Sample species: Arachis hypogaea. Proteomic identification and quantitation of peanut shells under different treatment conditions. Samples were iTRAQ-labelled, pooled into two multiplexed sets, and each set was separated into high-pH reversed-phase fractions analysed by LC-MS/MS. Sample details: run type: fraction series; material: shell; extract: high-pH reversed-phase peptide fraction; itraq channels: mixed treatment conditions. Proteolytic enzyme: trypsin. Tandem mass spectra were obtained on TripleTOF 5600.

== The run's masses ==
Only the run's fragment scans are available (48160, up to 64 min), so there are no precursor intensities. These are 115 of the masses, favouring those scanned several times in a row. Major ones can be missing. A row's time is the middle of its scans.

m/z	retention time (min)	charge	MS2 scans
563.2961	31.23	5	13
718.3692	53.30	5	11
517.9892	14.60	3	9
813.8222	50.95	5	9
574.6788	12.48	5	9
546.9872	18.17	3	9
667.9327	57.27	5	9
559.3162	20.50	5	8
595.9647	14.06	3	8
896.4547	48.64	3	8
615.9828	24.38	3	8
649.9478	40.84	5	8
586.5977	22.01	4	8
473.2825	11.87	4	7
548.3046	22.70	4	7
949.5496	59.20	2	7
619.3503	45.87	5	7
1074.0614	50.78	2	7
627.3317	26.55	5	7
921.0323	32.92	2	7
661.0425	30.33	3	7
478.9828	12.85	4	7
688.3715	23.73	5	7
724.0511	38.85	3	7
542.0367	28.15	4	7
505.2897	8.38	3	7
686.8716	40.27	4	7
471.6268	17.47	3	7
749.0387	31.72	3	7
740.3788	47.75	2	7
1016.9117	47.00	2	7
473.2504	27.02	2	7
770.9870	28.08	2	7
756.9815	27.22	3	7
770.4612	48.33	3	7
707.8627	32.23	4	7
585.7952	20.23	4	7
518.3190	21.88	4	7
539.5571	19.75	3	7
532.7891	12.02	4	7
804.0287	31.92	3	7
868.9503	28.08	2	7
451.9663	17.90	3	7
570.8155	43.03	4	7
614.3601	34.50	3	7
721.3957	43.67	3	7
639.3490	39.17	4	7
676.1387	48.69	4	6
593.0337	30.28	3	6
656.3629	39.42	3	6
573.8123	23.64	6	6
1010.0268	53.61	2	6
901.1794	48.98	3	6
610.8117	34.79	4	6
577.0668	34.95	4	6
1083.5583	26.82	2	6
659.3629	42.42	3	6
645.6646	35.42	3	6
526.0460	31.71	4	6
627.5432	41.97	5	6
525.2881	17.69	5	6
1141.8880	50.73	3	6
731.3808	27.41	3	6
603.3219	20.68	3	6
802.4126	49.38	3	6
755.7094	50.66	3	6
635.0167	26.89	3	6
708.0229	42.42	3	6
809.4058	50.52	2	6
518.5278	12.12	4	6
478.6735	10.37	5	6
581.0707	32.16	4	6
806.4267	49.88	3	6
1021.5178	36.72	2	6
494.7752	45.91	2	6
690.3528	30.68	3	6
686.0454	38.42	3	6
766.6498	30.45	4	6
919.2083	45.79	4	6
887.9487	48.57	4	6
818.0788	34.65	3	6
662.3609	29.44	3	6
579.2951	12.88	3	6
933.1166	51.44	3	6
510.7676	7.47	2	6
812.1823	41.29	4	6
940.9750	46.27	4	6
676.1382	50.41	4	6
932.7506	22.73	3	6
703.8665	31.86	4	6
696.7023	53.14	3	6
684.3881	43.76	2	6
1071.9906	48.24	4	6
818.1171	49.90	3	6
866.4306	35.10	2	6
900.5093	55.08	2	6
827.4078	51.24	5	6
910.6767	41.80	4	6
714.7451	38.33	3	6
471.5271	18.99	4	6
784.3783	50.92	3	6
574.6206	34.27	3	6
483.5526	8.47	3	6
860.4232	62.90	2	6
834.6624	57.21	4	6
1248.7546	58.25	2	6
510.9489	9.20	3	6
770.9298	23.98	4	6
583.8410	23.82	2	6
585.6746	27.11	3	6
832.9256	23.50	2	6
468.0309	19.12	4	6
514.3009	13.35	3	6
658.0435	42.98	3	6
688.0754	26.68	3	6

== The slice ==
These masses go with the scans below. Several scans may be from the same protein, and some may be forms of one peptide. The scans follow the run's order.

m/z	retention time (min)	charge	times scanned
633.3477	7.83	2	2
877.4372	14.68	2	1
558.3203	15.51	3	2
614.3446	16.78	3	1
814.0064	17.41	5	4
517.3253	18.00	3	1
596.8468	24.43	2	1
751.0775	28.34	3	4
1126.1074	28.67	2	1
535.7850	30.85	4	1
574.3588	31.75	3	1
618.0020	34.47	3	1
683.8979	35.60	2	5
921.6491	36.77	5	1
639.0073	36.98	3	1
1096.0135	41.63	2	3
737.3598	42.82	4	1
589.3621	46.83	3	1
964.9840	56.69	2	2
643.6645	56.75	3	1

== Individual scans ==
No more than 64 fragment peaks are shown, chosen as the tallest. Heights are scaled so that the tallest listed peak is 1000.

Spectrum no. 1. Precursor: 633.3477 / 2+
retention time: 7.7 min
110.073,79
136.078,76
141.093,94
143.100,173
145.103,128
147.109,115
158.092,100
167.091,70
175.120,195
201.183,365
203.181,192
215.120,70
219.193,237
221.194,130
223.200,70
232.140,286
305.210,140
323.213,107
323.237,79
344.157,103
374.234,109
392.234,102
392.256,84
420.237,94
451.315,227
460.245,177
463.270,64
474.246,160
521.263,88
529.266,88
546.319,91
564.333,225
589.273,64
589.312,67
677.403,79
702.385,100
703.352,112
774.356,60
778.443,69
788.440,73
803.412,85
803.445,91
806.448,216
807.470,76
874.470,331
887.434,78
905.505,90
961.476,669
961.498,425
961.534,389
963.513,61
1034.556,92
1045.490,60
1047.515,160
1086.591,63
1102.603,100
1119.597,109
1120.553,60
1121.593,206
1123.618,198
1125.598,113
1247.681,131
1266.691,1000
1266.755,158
Call: [iTRAQ8plex]-SATIEVEGR
P(correct): 99%
Protein: Prokaryotic-type class I peptide chain release factors domain-containing protein (Ahy_A04g017987, A0A445DCM6)
Labelled peaks: 175.120 = y(1) | 232.140 = y(2) | 460.245 = y(4) | 702.385 = y(6) | 803.412 = y(7) | 874.470 = y(8) | 392.234 = b(1) | 463.270 = b(2) | 564.333 = b(3) | 677.403 = b(4) | 806.448 = b(5) | 905.505 = b(6) | 1034.556 = b(7) | 158.092 = y(1)-NH3 | 344.157 = y(3)-NH3 | 546.319 = b(3)-H2O | 788.440 = b(5)-H2O | 305.210 = cleaved tag

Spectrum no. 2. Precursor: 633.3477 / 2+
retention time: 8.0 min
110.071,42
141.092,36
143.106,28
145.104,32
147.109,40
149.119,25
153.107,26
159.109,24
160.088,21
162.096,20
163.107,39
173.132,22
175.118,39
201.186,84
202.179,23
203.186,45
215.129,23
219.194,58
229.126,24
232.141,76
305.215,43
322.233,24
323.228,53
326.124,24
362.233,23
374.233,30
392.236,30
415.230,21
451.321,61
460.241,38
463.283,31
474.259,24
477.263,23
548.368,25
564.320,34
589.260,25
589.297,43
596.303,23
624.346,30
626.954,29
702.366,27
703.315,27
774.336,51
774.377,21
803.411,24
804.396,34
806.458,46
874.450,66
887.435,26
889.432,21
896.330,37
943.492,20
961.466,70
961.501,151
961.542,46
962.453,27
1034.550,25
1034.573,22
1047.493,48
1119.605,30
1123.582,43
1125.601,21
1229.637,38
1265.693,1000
Same precursor as scan 1 and at about the same time. The peaks in common include that scan's b(3), b(5), b(7), y(1), y(2), y(7) and y(8).
Call: [iTRAQ8plex]-SATIEVEGR
P(correct): 90%
Protein: Prokaryotic-type class I peptide chain release factors domain-containing protein (Ahy_A04g017987, A0A445DCM6)
Labelled peaks: 175.118 = y(1) | 232.141 = y(2) | 589.297 = y(5) | 702.366 = y(6) | 803.411 = y(7) | 874.450 = y(8) | 463.283 = b(2) | 564.320 = b(3) | 806.458 = b(5) | 1034.573 = b(7) | 624.346 = precursor-H2O++ | 1265.693 = precursor

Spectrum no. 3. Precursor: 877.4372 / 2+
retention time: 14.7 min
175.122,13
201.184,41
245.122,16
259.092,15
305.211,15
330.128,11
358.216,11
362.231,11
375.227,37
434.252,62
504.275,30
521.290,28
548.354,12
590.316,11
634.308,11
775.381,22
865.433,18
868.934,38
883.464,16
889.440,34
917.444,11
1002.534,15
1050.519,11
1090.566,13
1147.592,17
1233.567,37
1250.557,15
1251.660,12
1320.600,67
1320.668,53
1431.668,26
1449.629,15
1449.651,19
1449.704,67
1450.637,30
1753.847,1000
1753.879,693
Call: [iTRAQ8plex]-ESSGSLNAAEELSR
P(correct): 90%
Protein: Uncharacterized protein (Ahy_A06g028755, A0A445CRR2)
Labelled peaks: 175.122 = y(1) | 504.275 = y(4) | 775.381 = y(7) | 889.440 = y(8) | 1002.534 = y(9) | 434.252 = b(1) | 521.290 = b(2) | 1050.519 = b(8) | 245.122 = y(2)-NH3 | 590.316 = b(3)-H2O | 1233.567 = b(10)-NH3 | 868.934 = precursor-NH3++ | 1753.879 = precursor | 305.211 = cleaved tag

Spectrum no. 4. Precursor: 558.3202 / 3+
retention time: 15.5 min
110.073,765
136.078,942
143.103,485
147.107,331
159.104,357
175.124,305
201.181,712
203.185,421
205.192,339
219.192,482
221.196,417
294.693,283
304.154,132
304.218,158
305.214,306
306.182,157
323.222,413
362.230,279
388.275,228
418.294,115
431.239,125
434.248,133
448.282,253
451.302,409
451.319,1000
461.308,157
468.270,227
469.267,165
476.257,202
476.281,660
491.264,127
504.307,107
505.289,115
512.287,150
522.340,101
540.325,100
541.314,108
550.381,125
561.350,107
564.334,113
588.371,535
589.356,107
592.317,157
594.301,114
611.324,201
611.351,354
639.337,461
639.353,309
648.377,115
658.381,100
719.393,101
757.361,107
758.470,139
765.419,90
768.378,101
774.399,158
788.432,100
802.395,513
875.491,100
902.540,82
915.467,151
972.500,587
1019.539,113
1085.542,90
Call: [iTRAQ8plex]-GNYYLGIHK[iTRAQ8plex]
P(correct): 99%
Protein: Alpha-mannosidase (Ahy_A01g003960, A0A445EUB7)
Labelled peaks: 451.319 = y(1) | 588.371 = y(2) | 294.693 = y(2)++ | 758.470 = y(4) | 362.230 = b(1) | 476.281 = b(2) | 639.337 = b(3) | 802.395 = b(4) | 915.467 = b(5) | 972.500 = b(6) | 448.282 = a(2) | 611.351 = a(3) | 774.399 = a(4) | 110.073 = imm H | 136.078 = imm Y

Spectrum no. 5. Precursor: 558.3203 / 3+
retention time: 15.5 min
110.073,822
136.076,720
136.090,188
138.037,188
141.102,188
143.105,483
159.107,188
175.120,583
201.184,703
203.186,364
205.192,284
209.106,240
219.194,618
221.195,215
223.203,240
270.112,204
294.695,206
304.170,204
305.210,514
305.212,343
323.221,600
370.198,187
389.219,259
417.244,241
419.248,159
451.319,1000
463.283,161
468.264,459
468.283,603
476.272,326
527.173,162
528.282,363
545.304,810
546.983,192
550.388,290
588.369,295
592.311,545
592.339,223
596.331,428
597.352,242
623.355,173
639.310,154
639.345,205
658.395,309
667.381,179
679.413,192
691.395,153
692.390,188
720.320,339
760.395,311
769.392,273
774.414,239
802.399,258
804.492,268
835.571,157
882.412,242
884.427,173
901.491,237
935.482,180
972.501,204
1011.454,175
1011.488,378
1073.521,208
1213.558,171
The same precursor as scan 4 and at about the same time. Recurring here: scan 4's b(2), b(3), b(4), b(6), y(1), y(2) and y(2)++.
Call: [iTRAQ8plex]-GNYYLGIHK[iTRAQ8plex]
P(correct): 99%
Protein: Alpha-mannosidase (Ahy_A01g003960, A0A445EUB7)
Labelled peaks: 451.319 = y(1) | 588.369 = y(2) | 294.695 = y(2)++ | 476.272 = b(2) | 639.345 = b(3) | 802.399 = b(4) | 972.501 = b(6) | 110.073 = imm H | 136.076 = imm Y | 305.210 = cleaved tag

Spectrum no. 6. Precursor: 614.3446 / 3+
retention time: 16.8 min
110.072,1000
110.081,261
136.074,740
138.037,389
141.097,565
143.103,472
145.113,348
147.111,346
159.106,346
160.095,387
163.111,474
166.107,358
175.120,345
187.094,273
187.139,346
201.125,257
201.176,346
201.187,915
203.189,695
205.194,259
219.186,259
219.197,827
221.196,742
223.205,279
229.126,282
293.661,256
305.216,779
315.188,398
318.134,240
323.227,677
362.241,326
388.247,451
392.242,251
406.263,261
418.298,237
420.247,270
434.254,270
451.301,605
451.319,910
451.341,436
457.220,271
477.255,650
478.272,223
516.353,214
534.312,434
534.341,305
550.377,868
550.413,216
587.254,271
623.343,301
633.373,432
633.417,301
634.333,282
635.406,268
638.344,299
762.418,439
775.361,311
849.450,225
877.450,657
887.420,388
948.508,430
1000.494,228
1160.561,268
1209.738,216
Call: [iTRAQ8plex]-TQVEDAETIVK[iTRAQ8plex]
P(correct): 99%
Protein: Prokaryotic-type class I peptide chain release factors domain-containing protein (Ahy_A04g017987, A0A445DCM6)
Labelled peaks: 451.319 = y(1) | 550.377 = y(2) | 406.263 = b(1) | 534.312 = b(2) | 633.373 = b(3) | 762.418 = b(4) | 877.450 = b(5) | 948.508 = b(6) | 1160.561 = b(8)-H2O | 849.450 = a(5)

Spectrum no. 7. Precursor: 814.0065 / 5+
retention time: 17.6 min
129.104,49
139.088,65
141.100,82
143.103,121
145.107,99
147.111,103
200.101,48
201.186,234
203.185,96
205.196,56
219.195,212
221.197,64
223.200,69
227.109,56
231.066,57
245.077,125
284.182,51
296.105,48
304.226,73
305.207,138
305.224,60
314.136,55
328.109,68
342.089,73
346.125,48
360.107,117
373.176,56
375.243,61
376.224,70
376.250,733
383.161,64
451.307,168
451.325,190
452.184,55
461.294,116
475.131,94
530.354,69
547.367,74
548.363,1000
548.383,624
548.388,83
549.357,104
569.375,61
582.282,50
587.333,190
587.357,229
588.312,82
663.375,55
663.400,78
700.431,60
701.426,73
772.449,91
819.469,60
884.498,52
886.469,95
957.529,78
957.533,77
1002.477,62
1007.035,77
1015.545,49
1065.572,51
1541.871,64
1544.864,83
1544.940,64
Call: [iTRAQ8plex]-ATQLAESLGEMGDQVFSDDILMEIFTRTDPK[iTRAQ8plex]
P(correct): 60%
Alternatives: [iTRAQ8plex]-APNLANAGPK[iTRAQ8plex]PESSSVAQDDEDVDETGVDPK[iTRAQ8plex] picked at isotope +1 - 15%
More than one peptide fits the precursor and some of the fragments.
Protein: F-box domain-containing protein (Ahy_B06g083647, A0A444YQ35), if the peptide is right
Labelled peaks, taking the likeliest candidate: 451.325 = y(1) | 548.363 = y(2) | 663.400 = y(3) | 884.498 = y(12)++ | 376.250 = b(1) | 587.357 = b(3)-H2O | 700.431 = b(4)-H2O | 701.426 = b(4)-NH3 | 772.449 = b(5)-NH3 | 314.136 = internal TDP

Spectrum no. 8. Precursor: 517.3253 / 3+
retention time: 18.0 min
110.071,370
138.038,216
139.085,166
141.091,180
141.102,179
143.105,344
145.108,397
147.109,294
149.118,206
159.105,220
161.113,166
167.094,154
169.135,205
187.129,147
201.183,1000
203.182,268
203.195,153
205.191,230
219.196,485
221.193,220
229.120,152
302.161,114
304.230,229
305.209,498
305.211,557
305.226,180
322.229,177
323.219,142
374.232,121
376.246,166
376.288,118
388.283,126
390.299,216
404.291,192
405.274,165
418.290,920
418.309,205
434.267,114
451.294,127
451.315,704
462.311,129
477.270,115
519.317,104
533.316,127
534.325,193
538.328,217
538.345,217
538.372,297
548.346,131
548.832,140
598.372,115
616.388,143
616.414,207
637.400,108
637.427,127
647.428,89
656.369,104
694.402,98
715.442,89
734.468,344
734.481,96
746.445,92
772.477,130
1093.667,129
Call: [iTRAQ8plex]-LPTVTPVSK[iTRAQ8plex]
P(correct): 99%
Protein: AAA+ ATPase domain-containing protein (Ahy_A06g027839, A0A445CPZ1)
Labelled peaks: 451.315 = y(1) | 538.345 = y(2) | 637.427 = y(3) | 734.468 = y(4) | 418.290 = b(1) | 616.388 = b(3) | 598.372 = b(3)-H2O | 390.299 = a(1) | 305.211 = cleaved tag

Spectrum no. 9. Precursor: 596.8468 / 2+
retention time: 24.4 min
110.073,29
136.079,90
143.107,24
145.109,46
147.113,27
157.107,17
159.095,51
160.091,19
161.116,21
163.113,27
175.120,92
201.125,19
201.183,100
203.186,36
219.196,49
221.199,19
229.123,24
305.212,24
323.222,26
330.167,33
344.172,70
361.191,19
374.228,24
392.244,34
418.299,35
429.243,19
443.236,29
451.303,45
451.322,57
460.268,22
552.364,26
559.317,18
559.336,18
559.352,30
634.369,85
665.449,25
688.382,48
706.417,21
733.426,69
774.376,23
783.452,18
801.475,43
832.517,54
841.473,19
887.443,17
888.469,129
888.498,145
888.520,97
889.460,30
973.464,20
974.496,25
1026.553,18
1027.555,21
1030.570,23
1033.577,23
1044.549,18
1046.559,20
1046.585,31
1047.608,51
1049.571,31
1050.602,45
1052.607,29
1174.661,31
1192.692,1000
Call: [iTRAQ8plex]-SLEVVWR
P(correct): 99%
Protein: Alpha-mannosidase (Ahy_A01g003960, A0A445EUB7)
Labelled peaks: 175.120 = y(1) | 361.191 = y(2) | 460.268 = y(3) | 559.336 = y(4) | 688.382 = y(5) | 801.475 = y(6) | 392.244 = b(1) | 634.369 = b(3) | 733.426 = b(4) | 832.517 = b(5) | 157.107 = y(1)-H2O | 344.172 = y(2)-NH3 | 443.236 = y(3)-NH3 | 783.452 = y(6)-H2O | 305.212 = cleaved tag

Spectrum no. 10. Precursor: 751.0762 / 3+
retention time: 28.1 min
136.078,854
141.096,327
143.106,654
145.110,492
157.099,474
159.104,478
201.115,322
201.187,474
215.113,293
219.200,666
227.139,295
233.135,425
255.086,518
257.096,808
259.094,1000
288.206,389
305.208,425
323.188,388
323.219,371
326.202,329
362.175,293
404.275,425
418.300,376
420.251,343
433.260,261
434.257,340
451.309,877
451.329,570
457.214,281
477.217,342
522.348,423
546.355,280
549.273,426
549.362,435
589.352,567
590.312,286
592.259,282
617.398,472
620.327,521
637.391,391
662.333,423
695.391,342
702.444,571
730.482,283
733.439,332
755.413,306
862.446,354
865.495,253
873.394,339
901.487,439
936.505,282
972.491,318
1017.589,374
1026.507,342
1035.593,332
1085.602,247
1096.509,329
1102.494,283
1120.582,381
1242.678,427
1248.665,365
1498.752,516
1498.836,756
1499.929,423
Call: [iTRAQ8plex]-VNALYSTPSIYTDAK[iTRAQ8plex]
P(correct): 65%
Alternatives: [iTRAQ8plex]-VNALYSTPSLYTDAK[iTRAQ8plex] - 35%
These differ only by I and L, which have the same mass.
Protein: Alpha-mannosidase (Ahy_A01g003960, A0A445EUB7)
Labelled peaks, taking the likeliest candidate: 451.309 = y(1) | 522.348 = y(2) | 901.487 = y(5) | 404.275 = b(1) | 589.352 = b(3) | 702.444 = b(4) | 865.495 = b(5) | 136.078 = imm Y | 305.208 = cleaved tag

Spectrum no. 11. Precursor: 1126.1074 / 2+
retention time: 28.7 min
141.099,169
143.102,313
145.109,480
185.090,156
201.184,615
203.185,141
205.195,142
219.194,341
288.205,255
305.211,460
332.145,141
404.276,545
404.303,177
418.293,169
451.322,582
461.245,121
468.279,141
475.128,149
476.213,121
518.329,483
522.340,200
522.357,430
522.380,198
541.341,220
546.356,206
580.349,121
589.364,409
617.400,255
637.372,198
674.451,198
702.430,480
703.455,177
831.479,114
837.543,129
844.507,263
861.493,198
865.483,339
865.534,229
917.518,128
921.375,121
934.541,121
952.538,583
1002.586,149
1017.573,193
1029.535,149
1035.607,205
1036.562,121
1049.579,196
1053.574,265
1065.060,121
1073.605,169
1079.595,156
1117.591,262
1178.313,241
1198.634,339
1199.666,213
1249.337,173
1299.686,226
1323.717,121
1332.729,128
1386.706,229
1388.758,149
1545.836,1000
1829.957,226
Call: [iTRAQ8plex]-VNALYSTPSIYTDAK[iTRAQ8plex]
P(correct): 65%
Alternatives: [iTRAQ8plex]-VNALYSTPSLYTDAK[iTRAQ8plex] - 35%
These differ only by I and L, which have the same mass.
Protein: Alpha-mannosidase (Ahy_A01g003960, A0A445EUB7)
Labelled peaks, taking the likeliest candidate: 451.322 = y(1) | 522.357 = y(2) | 637.372 = y(3) | 1299.686 = y(9) | 404.276 = b(1) | 518.329 = b(2) | 589.364 = b(3) | 952.538 = b(6) | 1053.574 = b(7) | 1829.957 = y(14)-H2O | 934.541 = b(6)-H2O | 1036.562 = b(7)-NH3 | 1332.729 = b(10)-H2O | 1117.591 = precursor-NH3++ | 305.211 = cleaved tag

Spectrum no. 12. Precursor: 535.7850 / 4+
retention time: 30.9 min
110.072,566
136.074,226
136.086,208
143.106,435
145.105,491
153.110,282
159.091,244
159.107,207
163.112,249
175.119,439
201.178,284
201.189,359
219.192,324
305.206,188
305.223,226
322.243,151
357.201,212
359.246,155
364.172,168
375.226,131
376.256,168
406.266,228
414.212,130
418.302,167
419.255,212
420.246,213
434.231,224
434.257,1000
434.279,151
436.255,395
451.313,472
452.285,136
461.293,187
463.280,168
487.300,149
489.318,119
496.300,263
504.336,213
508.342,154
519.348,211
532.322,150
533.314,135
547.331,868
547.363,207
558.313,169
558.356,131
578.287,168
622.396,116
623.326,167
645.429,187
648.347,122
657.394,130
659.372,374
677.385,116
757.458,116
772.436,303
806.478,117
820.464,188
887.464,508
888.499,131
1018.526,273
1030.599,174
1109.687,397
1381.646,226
Call: [iTRAQ8plex]-ELPIPEHMDIYHLAR picked at isotope +2
P(correct): 99%
Protein: ABC transporter domain-containing protein (Ahy_A08g039361, A0A445BWK1)
Labelled peaks: 175.119 = y(1) | 359.246 = y(3) | 496.300 = y(4) | 659.372 = y(5) | 772.436 = y(6) | 887.464 = y(7) | 1018.526 = y(8) | 578.287 = y(9)++ | 1381.646 = y(11) | 434.257 = b(1) | 547.331 = b(2) | 406.266 = a(1) | 519.348 = a(2) | 414.212 = internal IYH | 110.072 = imm H | 136.074 = imm Y

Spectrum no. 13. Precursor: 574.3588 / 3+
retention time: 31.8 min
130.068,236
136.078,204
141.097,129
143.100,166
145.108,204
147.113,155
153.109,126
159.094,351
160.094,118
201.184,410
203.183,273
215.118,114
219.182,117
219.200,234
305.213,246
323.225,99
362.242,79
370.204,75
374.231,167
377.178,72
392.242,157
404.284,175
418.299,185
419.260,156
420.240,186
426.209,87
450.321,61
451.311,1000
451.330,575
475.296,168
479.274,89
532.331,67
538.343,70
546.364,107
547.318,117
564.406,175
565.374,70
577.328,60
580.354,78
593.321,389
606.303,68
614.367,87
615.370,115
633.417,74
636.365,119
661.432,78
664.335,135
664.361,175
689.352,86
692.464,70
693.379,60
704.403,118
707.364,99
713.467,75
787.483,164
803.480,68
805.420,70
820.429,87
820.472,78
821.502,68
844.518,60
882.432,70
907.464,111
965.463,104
Call: [iTRAQ8plex]-LQLQLEGALK[iTRAQ8plex]
P(correct): 99%
Protein: Uncharacterized protein (Ahy_A06g028755, A0A445CRR2)
Labelled peaks: 451.311 = y(1) | 564.406 = y(2) | 692.464 = y(4) | 821.502 = y(5) | 418.299 = b(1) | 546.364 = b(2) | 787.483 = b(4) | 803.480 = y(5)-H2O | 305.213 = cleaved tag

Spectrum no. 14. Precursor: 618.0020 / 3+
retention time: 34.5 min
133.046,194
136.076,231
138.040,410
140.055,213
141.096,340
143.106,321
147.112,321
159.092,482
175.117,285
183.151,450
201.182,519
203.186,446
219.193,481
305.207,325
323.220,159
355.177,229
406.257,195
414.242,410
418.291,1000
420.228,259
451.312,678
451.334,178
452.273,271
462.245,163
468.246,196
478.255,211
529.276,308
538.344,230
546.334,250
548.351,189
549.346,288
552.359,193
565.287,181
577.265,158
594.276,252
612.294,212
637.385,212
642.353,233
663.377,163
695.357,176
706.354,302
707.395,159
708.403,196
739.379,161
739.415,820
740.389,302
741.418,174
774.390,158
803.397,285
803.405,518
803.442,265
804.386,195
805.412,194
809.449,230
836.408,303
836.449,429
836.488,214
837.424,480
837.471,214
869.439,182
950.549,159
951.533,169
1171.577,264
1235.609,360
Call: [iTRAQ8plex]-LMTGELVPIDGM[Oxidation]VR picked at isotope +1
P(correct): 95%
Protein: ABC transporter domain-containing protein (Ahy_A08g039361, A0A445BWK1)
Labelled peaks: 175.117 = y(1) | 706.354 = y(6) | 803.405 = y(7) | 418.291 = b(1) | 549.346 = b(2) | 707.395 = b(4) | 836.449 = b(5) | 414.242 = y(4)-CH4SO | 642.353 = y(6)-CH4SO | 708.403 = b(4) isotope

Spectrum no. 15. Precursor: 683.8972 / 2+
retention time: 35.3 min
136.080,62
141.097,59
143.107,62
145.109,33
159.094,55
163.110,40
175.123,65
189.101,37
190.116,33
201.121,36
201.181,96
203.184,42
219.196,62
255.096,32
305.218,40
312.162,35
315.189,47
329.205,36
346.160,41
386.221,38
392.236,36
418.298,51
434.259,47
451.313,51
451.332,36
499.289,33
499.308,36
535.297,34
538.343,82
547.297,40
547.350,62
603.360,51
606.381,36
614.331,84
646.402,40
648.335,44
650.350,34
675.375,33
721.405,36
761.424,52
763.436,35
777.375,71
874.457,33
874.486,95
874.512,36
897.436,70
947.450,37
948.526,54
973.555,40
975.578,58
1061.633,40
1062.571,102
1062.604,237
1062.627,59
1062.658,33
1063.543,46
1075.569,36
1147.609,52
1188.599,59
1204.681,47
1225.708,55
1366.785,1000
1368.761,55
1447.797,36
Call: [iTRAQ8plex]-STLLTAIGMR
P(correct): 90%
Protein: ABC transporter domain-containing protein (Ahy_A08g039361, A0A445BWK1)
Labelled peaks: 547.297 = y(5) | 648.335 = y(6) | 761.424 = y(7) | 874.512 = y(8) | 975.578 = y(9) | 392.236 = b(1) | 606.381 = b(3) | 1061.633 = b(8) | 346.160 = y(3)-NH3 | 675.375 = precursor-NH3++ | 1366.785 = precursor

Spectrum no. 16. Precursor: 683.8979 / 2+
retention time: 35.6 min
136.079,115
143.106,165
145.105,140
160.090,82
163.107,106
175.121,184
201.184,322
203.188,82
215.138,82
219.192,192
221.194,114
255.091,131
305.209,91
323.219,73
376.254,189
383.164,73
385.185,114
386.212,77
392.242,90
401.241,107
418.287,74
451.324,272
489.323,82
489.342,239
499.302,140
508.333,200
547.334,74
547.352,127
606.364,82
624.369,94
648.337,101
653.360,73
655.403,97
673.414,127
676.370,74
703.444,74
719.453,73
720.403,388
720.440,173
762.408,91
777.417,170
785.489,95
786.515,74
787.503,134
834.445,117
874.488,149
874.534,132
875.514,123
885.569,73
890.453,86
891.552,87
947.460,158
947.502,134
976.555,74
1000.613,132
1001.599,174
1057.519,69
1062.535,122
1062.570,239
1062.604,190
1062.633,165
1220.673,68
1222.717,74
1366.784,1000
Call: [iTRAQ8plex]-STLLTAIGMR
P(correct): 90%
Protein: ABC transporter domain-containing protein (Ahy_A08g039361, A0A445BWK1)
Labelled peaks: 175.121 = y(1) | 648.337 = y(6) | 874.534 = y(8) | 392.242 = b(1) | 719.453 = b(4) | 891.552 = b(6)

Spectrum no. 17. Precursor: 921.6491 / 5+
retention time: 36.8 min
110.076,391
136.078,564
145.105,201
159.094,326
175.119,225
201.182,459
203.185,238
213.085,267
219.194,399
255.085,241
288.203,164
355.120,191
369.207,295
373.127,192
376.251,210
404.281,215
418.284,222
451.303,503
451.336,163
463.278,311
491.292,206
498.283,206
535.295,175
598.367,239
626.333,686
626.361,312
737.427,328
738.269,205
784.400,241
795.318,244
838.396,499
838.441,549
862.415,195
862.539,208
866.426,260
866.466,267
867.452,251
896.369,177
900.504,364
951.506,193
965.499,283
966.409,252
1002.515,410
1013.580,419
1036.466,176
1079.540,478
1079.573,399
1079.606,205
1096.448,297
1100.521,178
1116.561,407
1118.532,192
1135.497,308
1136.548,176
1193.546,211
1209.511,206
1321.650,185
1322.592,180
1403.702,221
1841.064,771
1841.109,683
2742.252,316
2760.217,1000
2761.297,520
Call: [iTRAQ8plex]-SAYPDIQIISNC[Carbamidomethyl]DASSQPLNHPADLYDYHLYTNAK[iTRAQ8plex] picked at isotope +1
P(correct): 40%
Alternatives: [iTRAQ8plex]-SAYPDIQIISN[Deamidated]C[Carbamidomethyl]DASSQPLNHPADLYDYHLYTNAK[iTRAQ8plex] - 10%; [iTRAQ8plex]-SAYPDIQIISNC[Carbamidomethyl]DASSQPLN[Deamidated]HPADLYDYHLYTNAK[iTRAQ8plex] - 10%
A deamidated peptide is hard to tell from a heavier isotope of the unmodified one.
Protein: non-reducing end alpha-L-arabinofuranosidase (Ahy_A06g028806, A0A445CRN7), if the peptide is right
Labelled peaks, taking the likeliest candidate: 737.427 = y(4) | 900.504 = y(5) | 1013.580 = y(6) | 463.278 = b(2) | 626.333 = b(3) | 838.441 = b(5) | 951.506 = b(6) | 1079.573 = b(7) | 498.283 = y(6)-H2O++ | 136.078 = imm Y

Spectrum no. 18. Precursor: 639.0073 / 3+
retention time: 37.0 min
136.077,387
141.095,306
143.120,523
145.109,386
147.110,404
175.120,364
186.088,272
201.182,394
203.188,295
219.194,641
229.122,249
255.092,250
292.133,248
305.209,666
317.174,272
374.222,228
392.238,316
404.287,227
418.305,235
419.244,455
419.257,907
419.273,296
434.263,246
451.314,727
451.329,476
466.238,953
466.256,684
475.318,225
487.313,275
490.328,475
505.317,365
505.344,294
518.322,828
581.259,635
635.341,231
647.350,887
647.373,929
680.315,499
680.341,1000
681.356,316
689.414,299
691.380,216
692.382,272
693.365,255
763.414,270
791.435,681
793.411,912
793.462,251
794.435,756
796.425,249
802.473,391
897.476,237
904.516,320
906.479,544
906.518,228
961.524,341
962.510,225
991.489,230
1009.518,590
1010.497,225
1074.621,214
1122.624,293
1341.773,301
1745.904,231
Call: [iTRAQ8plex]-NVEFSQLIVDYQR
P(correct): 99%
Protein: Uncharacterized protein (Ahy_A06g028755, A0A445CRR2)
Labelled peaks: 175.120 = y(1) | 466.238 = y(3) | 581.259 = y(4) | 680.341 = y(5) | 793.411 = y(6) | 906.518 = y(7) | 419.257 = b(1) | 518.322 = b(2) | 647.373 = b(3) | 794.435 = b(4) | 1009.518 = b(6) | 1122.624 = b(7) | 490.328 = a(2) | 136.077 = imm Y

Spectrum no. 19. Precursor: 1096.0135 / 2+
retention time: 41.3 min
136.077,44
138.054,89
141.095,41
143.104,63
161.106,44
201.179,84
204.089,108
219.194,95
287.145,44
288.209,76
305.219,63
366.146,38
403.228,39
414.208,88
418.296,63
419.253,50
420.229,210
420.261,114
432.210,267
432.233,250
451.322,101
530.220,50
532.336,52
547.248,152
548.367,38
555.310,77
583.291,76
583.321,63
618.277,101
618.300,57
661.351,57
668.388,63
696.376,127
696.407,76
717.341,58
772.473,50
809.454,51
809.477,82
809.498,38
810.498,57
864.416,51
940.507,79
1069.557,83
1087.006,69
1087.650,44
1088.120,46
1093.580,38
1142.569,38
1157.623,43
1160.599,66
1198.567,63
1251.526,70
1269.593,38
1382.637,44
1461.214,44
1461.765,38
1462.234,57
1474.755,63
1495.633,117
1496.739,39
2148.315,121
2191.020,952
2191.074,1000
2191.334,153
Call: [iTRAQ8plex]-DYLLMEEEFVAN[Deamidated]QER
P(correct): 99%
Protein: AAA+ ATPase domain-containing protein (Ahy_A06g027839, A0A445CPZ1)
Labelled peaks: 432.210 = y(3) | 547.248 = y(4) | 618.277 = y(5) | 717.341 = y(6) | 864.416 = y(7) | 1251.526 = y(10) | 420.229 = b(1) | 583.291 = b(2) | 696.376 = b(3) | 809.477 = b(4) | 940.507 = b(5) | 1069.557 = b(6) | 1198.567 = b(7) | 414.208 = y(3)-H2O | 530.220 = y(4)-NH3 | 555.310 = a(2) | 668.388 = a(3) | 1087.006 = precursor-H2O++ | 136.077 = imm Y

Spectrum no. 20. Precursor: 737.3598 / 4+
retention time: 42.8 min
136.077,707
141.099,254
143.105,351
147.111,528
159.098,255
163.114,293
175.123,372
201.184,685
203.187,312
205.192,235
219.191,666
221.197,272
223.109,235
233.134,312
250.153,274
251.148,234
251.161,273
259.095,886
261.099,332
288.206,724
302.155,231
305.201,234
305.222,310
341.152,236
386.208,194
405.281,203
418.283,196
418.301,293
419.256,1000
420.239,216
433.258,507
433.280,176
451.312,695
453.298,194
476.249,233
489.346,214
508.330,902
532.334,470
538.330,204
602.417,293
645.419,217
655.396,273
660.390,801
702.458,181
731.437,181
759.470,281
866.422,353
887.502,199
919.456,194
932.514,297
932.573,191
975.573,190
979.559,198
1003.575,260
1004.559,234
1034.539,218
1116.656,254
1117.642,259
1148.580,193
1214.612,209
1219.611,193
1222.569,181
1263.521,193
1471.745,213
Call: [iTRAQ8plex]-QLGGASSENAVFDASQYDFFGK[iTRAQ8plex]
P(correct): 90%
Protein: mRNA decay factor PAT1 domain-containing protein (Ahy_A08g040230, A0A445BZ74)
Labelled peaks: 451.312 = y(1) | 508.330 = y(2) | 655.396 = y(3) | 433.258 = b(1) | 660.390 = b(4) | 731.437 = b(5) | 1034.539 = b(8) | 1148.580 = b(9) | 1219.611 = b(10) | 887.502 = b(7)-H2O | 405.281 = a(1) | 136.077 = imm Y

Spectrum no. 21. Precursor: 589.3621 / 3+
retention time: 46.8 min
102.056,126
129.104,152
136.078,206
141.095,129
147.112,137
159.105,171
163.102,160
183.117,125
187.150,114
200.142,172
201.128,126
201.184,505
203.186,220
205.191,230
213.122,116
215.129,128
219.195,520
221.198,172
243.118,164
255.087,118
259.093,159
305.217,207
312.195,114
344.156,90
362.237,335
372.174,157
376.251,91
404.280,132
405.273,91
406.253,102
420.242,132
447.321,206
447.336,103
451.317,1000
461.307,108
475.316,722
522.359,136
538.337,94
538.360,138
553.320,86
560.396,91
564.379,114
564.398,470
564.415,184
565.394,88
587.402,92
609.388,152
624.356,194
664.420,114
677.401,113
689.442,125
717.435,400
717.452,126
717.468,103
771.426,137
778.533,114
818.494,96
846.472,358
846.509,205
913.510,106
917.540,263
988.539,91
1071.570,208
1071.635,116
Call: [iTRAQ8plex]-GLLEEAATLIK[iTRAQ8plex]
P(correct): 99%
Protein: Prokaryotic-type class I peptide chain release factors domain-containing protein (Ahy_A04g017987, A0A445DCM6)
Labelled peaks: 451.317 = y(1) | 564.398 = y(2) | 778.533 = y(4) | 362.237 = b(1) | 475.316 = b(2) | 717.452 = b(4) | 846.472 = b(5) | 917.540 = b(6) | 447.321 = a(2) | 818.494 = a(5) | 372.174 = internal LEE | 102.056 = imm E

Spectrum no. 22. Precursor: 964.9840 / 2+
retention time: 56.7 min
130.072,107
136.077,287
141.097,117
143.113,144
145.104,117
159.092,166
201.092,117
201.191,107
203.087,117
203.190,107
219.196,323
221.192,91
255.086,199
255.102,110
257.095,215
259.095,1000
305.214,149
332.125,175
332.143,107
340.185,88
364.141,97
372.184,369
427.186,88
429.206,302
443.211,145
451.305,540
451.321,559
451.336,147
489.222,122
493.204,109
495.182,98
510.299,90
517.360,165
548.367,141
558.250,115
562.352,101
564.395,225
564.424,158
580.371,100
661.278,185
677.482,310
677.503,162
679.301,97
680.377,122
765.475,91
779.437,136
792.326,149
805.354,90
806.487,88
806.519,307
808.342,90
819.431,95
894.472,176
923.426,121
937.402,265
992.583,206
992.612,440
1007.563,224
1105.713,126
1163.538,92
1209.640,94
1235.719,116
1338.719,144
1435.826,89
Call: MAEYAEELWELLK[iTRAQ8plex]
P(correct): 99%
Protein: Ferredoxin--NADP reductase, chloroplastic (Ahy_A01g003976, A0A445EUV7)
Labelled peaks: 451.321 = y(1) | 564.395 = y(2) | 677.482 = y(3) | 806.519 = y(4) | 992.612 = y(5) | 1105.713 = y(6) | 203.087 = b(2) | 332.125 = b(3) | 495.182 = b(4) | 937.402 = b(8) | 443.211 = internal AEEL | 136.077 = imm Y | 159.092 = imm W | 305.214 = cleaved tag

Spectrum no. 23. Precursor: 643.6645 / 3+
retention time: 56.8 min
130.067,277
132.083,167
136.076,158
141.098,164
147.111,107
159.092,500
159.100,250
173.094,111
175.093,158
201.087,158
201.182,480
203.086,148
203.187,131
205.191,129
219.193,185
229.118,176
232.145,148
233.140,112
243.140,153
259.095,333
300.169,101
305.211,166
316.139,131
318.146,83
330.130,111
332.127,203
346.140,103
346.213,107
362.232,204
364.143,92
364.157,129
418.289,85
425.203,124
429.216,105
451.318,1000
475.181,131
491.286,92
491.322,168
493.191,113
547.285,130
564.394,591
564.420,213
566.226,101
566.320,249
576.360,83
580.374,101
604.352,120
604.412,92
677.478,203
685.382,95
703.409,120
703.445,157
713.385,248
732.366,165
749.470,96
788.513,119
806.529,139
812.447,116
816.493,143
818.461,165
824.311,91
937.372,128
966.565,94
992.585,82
The same neutral mass as scan 22, at another charge and at about the same time. Recurring here: that scan's b(2), b(3), y(1), y(3) and y(4).
Call: MAEYAEELWELLK[iTRAQ8plex]
P(correct): 99%
Protein: Ferredoxin--NADP reductase, chloroplastic (Ahy_A01g003976, A0A445EUV7)
Labelled peaks: 451.318 = y(1) | 677.478 = y(3) | 806.529 = y(4) | 203.086 = b(2) | 332.127 = b(3) | 566.226 = b(5) | 824.311 = b(7) | 788.513 = y(4)-H2O | 330.130 = internal AEE | 429.216 = internal ELW | 493.191 = internal EYAE | 136.076 = imm Y | 159.092 = imm W | 305.211 = cleaved tag

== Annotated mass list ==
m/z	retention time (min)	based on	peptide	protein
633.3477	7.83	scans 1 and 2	[iTRAQ8plex]-SATIEVEGR	Prokaryotic-type class I peptide chain release factors domain-containing protein (A0A445DCM6)
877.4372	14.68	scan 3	[iTRAQ8plex]-ESSGSLNAAEELSR	Uncharacterized protein (A0A445CRR2)
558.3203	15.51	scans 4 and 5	[iTRAQ8plex]-GNYYLGIHK[iTRAQ8plex]	Alpha-mannosidase (A0A445EUB7)
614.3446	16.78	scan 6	[iTRAQ8plex]-TQVEDAETIVK[iTRAQ8plex]	Prokaryotic-type class I peptide chain release factors domain-containing protein (A0A445DCM6)
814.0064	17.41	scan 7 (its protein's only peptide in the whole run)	[iTRAQ8plex]-ATQLAESLGEMGDQVFSDDILMEIFTRTDPK[iTRAQ8plex] (uncertain)	F-box domain-containing protein (A0A444YQ35), if the peptide is right (rests on one peptide)
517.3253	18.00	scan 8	[iTRAQ8plex]-LPTVTPVSK[iTRAQ8plex]	AAA+ ATPase domain-containing protein (A0A445CPZ1)
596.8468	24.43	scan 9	[iTRAQ8plex]-SLEVVWR	Alpha-mannosidase (A0A445EUB7)
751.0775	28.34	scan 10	[iTRAQ8plex]-VNALYSTPSIYTDAK[iTRAQ8plex] (I or L uncertain)	Alpha-mannosidase (A0A445EUB7)
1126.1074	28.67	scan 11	[iTRAQ8plex]-VNALYSTPSIYTDAK[iTRAQ8plex] (I or L uncertain)	Alpha-mannosidase (A0A445EUB7)
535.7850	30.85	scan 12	[iTRAQ8plex]-ELPIPEHMDIYHLAR picked at isotope +2	ABC transporter domain-containing protein (A0A445BWK1)
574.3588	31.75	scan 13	[iTRAQ8plex]-LQLQLEGALK[iTRAQ8plex]	Uncharacterized protein (A0A445CRR2)
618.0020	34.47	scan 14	[iTRAQ8plex]-LMTGELVPIDGM[Oxidation]VR picked at isotope +1	ABC transporter domain-containing protein (A0A445BWK1)
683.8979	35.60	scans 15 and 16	[iTRAQ8plex]-STLLTAIGMR	ABC transporter domain-containing protein (A0A445BWK1)
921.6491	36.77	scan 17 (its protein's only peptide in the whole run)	[iTRAQ8plex]-SAYPDIQIISNC[Carbamidomethyl]DASSQPLNHPADLYDYHLYTNAK[iTRAQ8plex] picked at isotope +1 (only a guess)	non-reducing end alpha-L-arabinofuranosidase (A0A445CRN7), if the peptide is right (rests on one peptide)
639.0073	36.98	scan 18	[iTRAQ8plex]-NVEFSQLIVDYQR	Uncharacterized protein (A0A445CRR2)
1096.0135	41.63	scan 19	[iTRAQ8plex]-DYLLMEEEFVAN[Deamidated]QER	AAA+ ATPase domain-containing protein (A0A445CPZ1)
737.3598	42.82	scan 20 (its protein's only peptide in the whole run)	[iTRAQ8plex]-QLGGASSENAVFDASQYDFFGK[iTRAQ8plex]	mRNA decay factor PAT1 domain-containing protein (A0A445BZ74) (rests on one peptide)
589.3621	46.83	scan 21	[iTRAQ8plex]-GLLEEAATLIK[iTRAQ8plex]	Prokaryotic-type class I peptide chain release factors domain-containing protein (A0A445DCM6)
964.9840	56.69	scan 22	MAEYAEELWELLK[iTRAQ8plex]	Ferredoxin--NADP reductase, chloroplastic (A0A445EUV7)
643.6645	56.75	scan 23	MAEYAEELWELLK[iTRAQ8plex]	Ferredoxin--NADP reductase, chloroplastic (A0A445EUV7)

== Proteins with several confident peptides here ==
- Scans 1, 2, 6 and 21: 3 peptides of Prokaryotic-type class I peptide chain release factors domain-containing protein (Ahy_A04g017987, A0A445DCM6). These scans cover residues 156-166, 177-187 and 276-284 of its 475 residues.
- Scans 3, 13 and 18: 3 peptides of Uncharacterized protein (Ahy_A06g028755, A0A445CRR2). These scans cover residues 752-764, 768-781 and 1231-1240 of its 2067 residues.
- Scans 4, 5, 9, 10 and 11: 3 peptides of Alpha-mannosidase (Ahy_A01g003960, A0A445EUB7). These scans cover residues 231-237, 342-356 and 863-871 of its 1031 residues.
- Scans 8 and 19: 2 peptides of AAA+ ATPase domain-containing protein (Ahy_A06g027839, A0A445CPZ1). These scans cover residues 55-63 and 76-90 of its 446 residues.
- Scans 12, 14, 15 and 16: 3 peptides of ABC transporter domain-containing protein (Ahy_A08g039361, A0A445BWK1). These scans cover residues 111-135 and 428-441 of its 598 residues.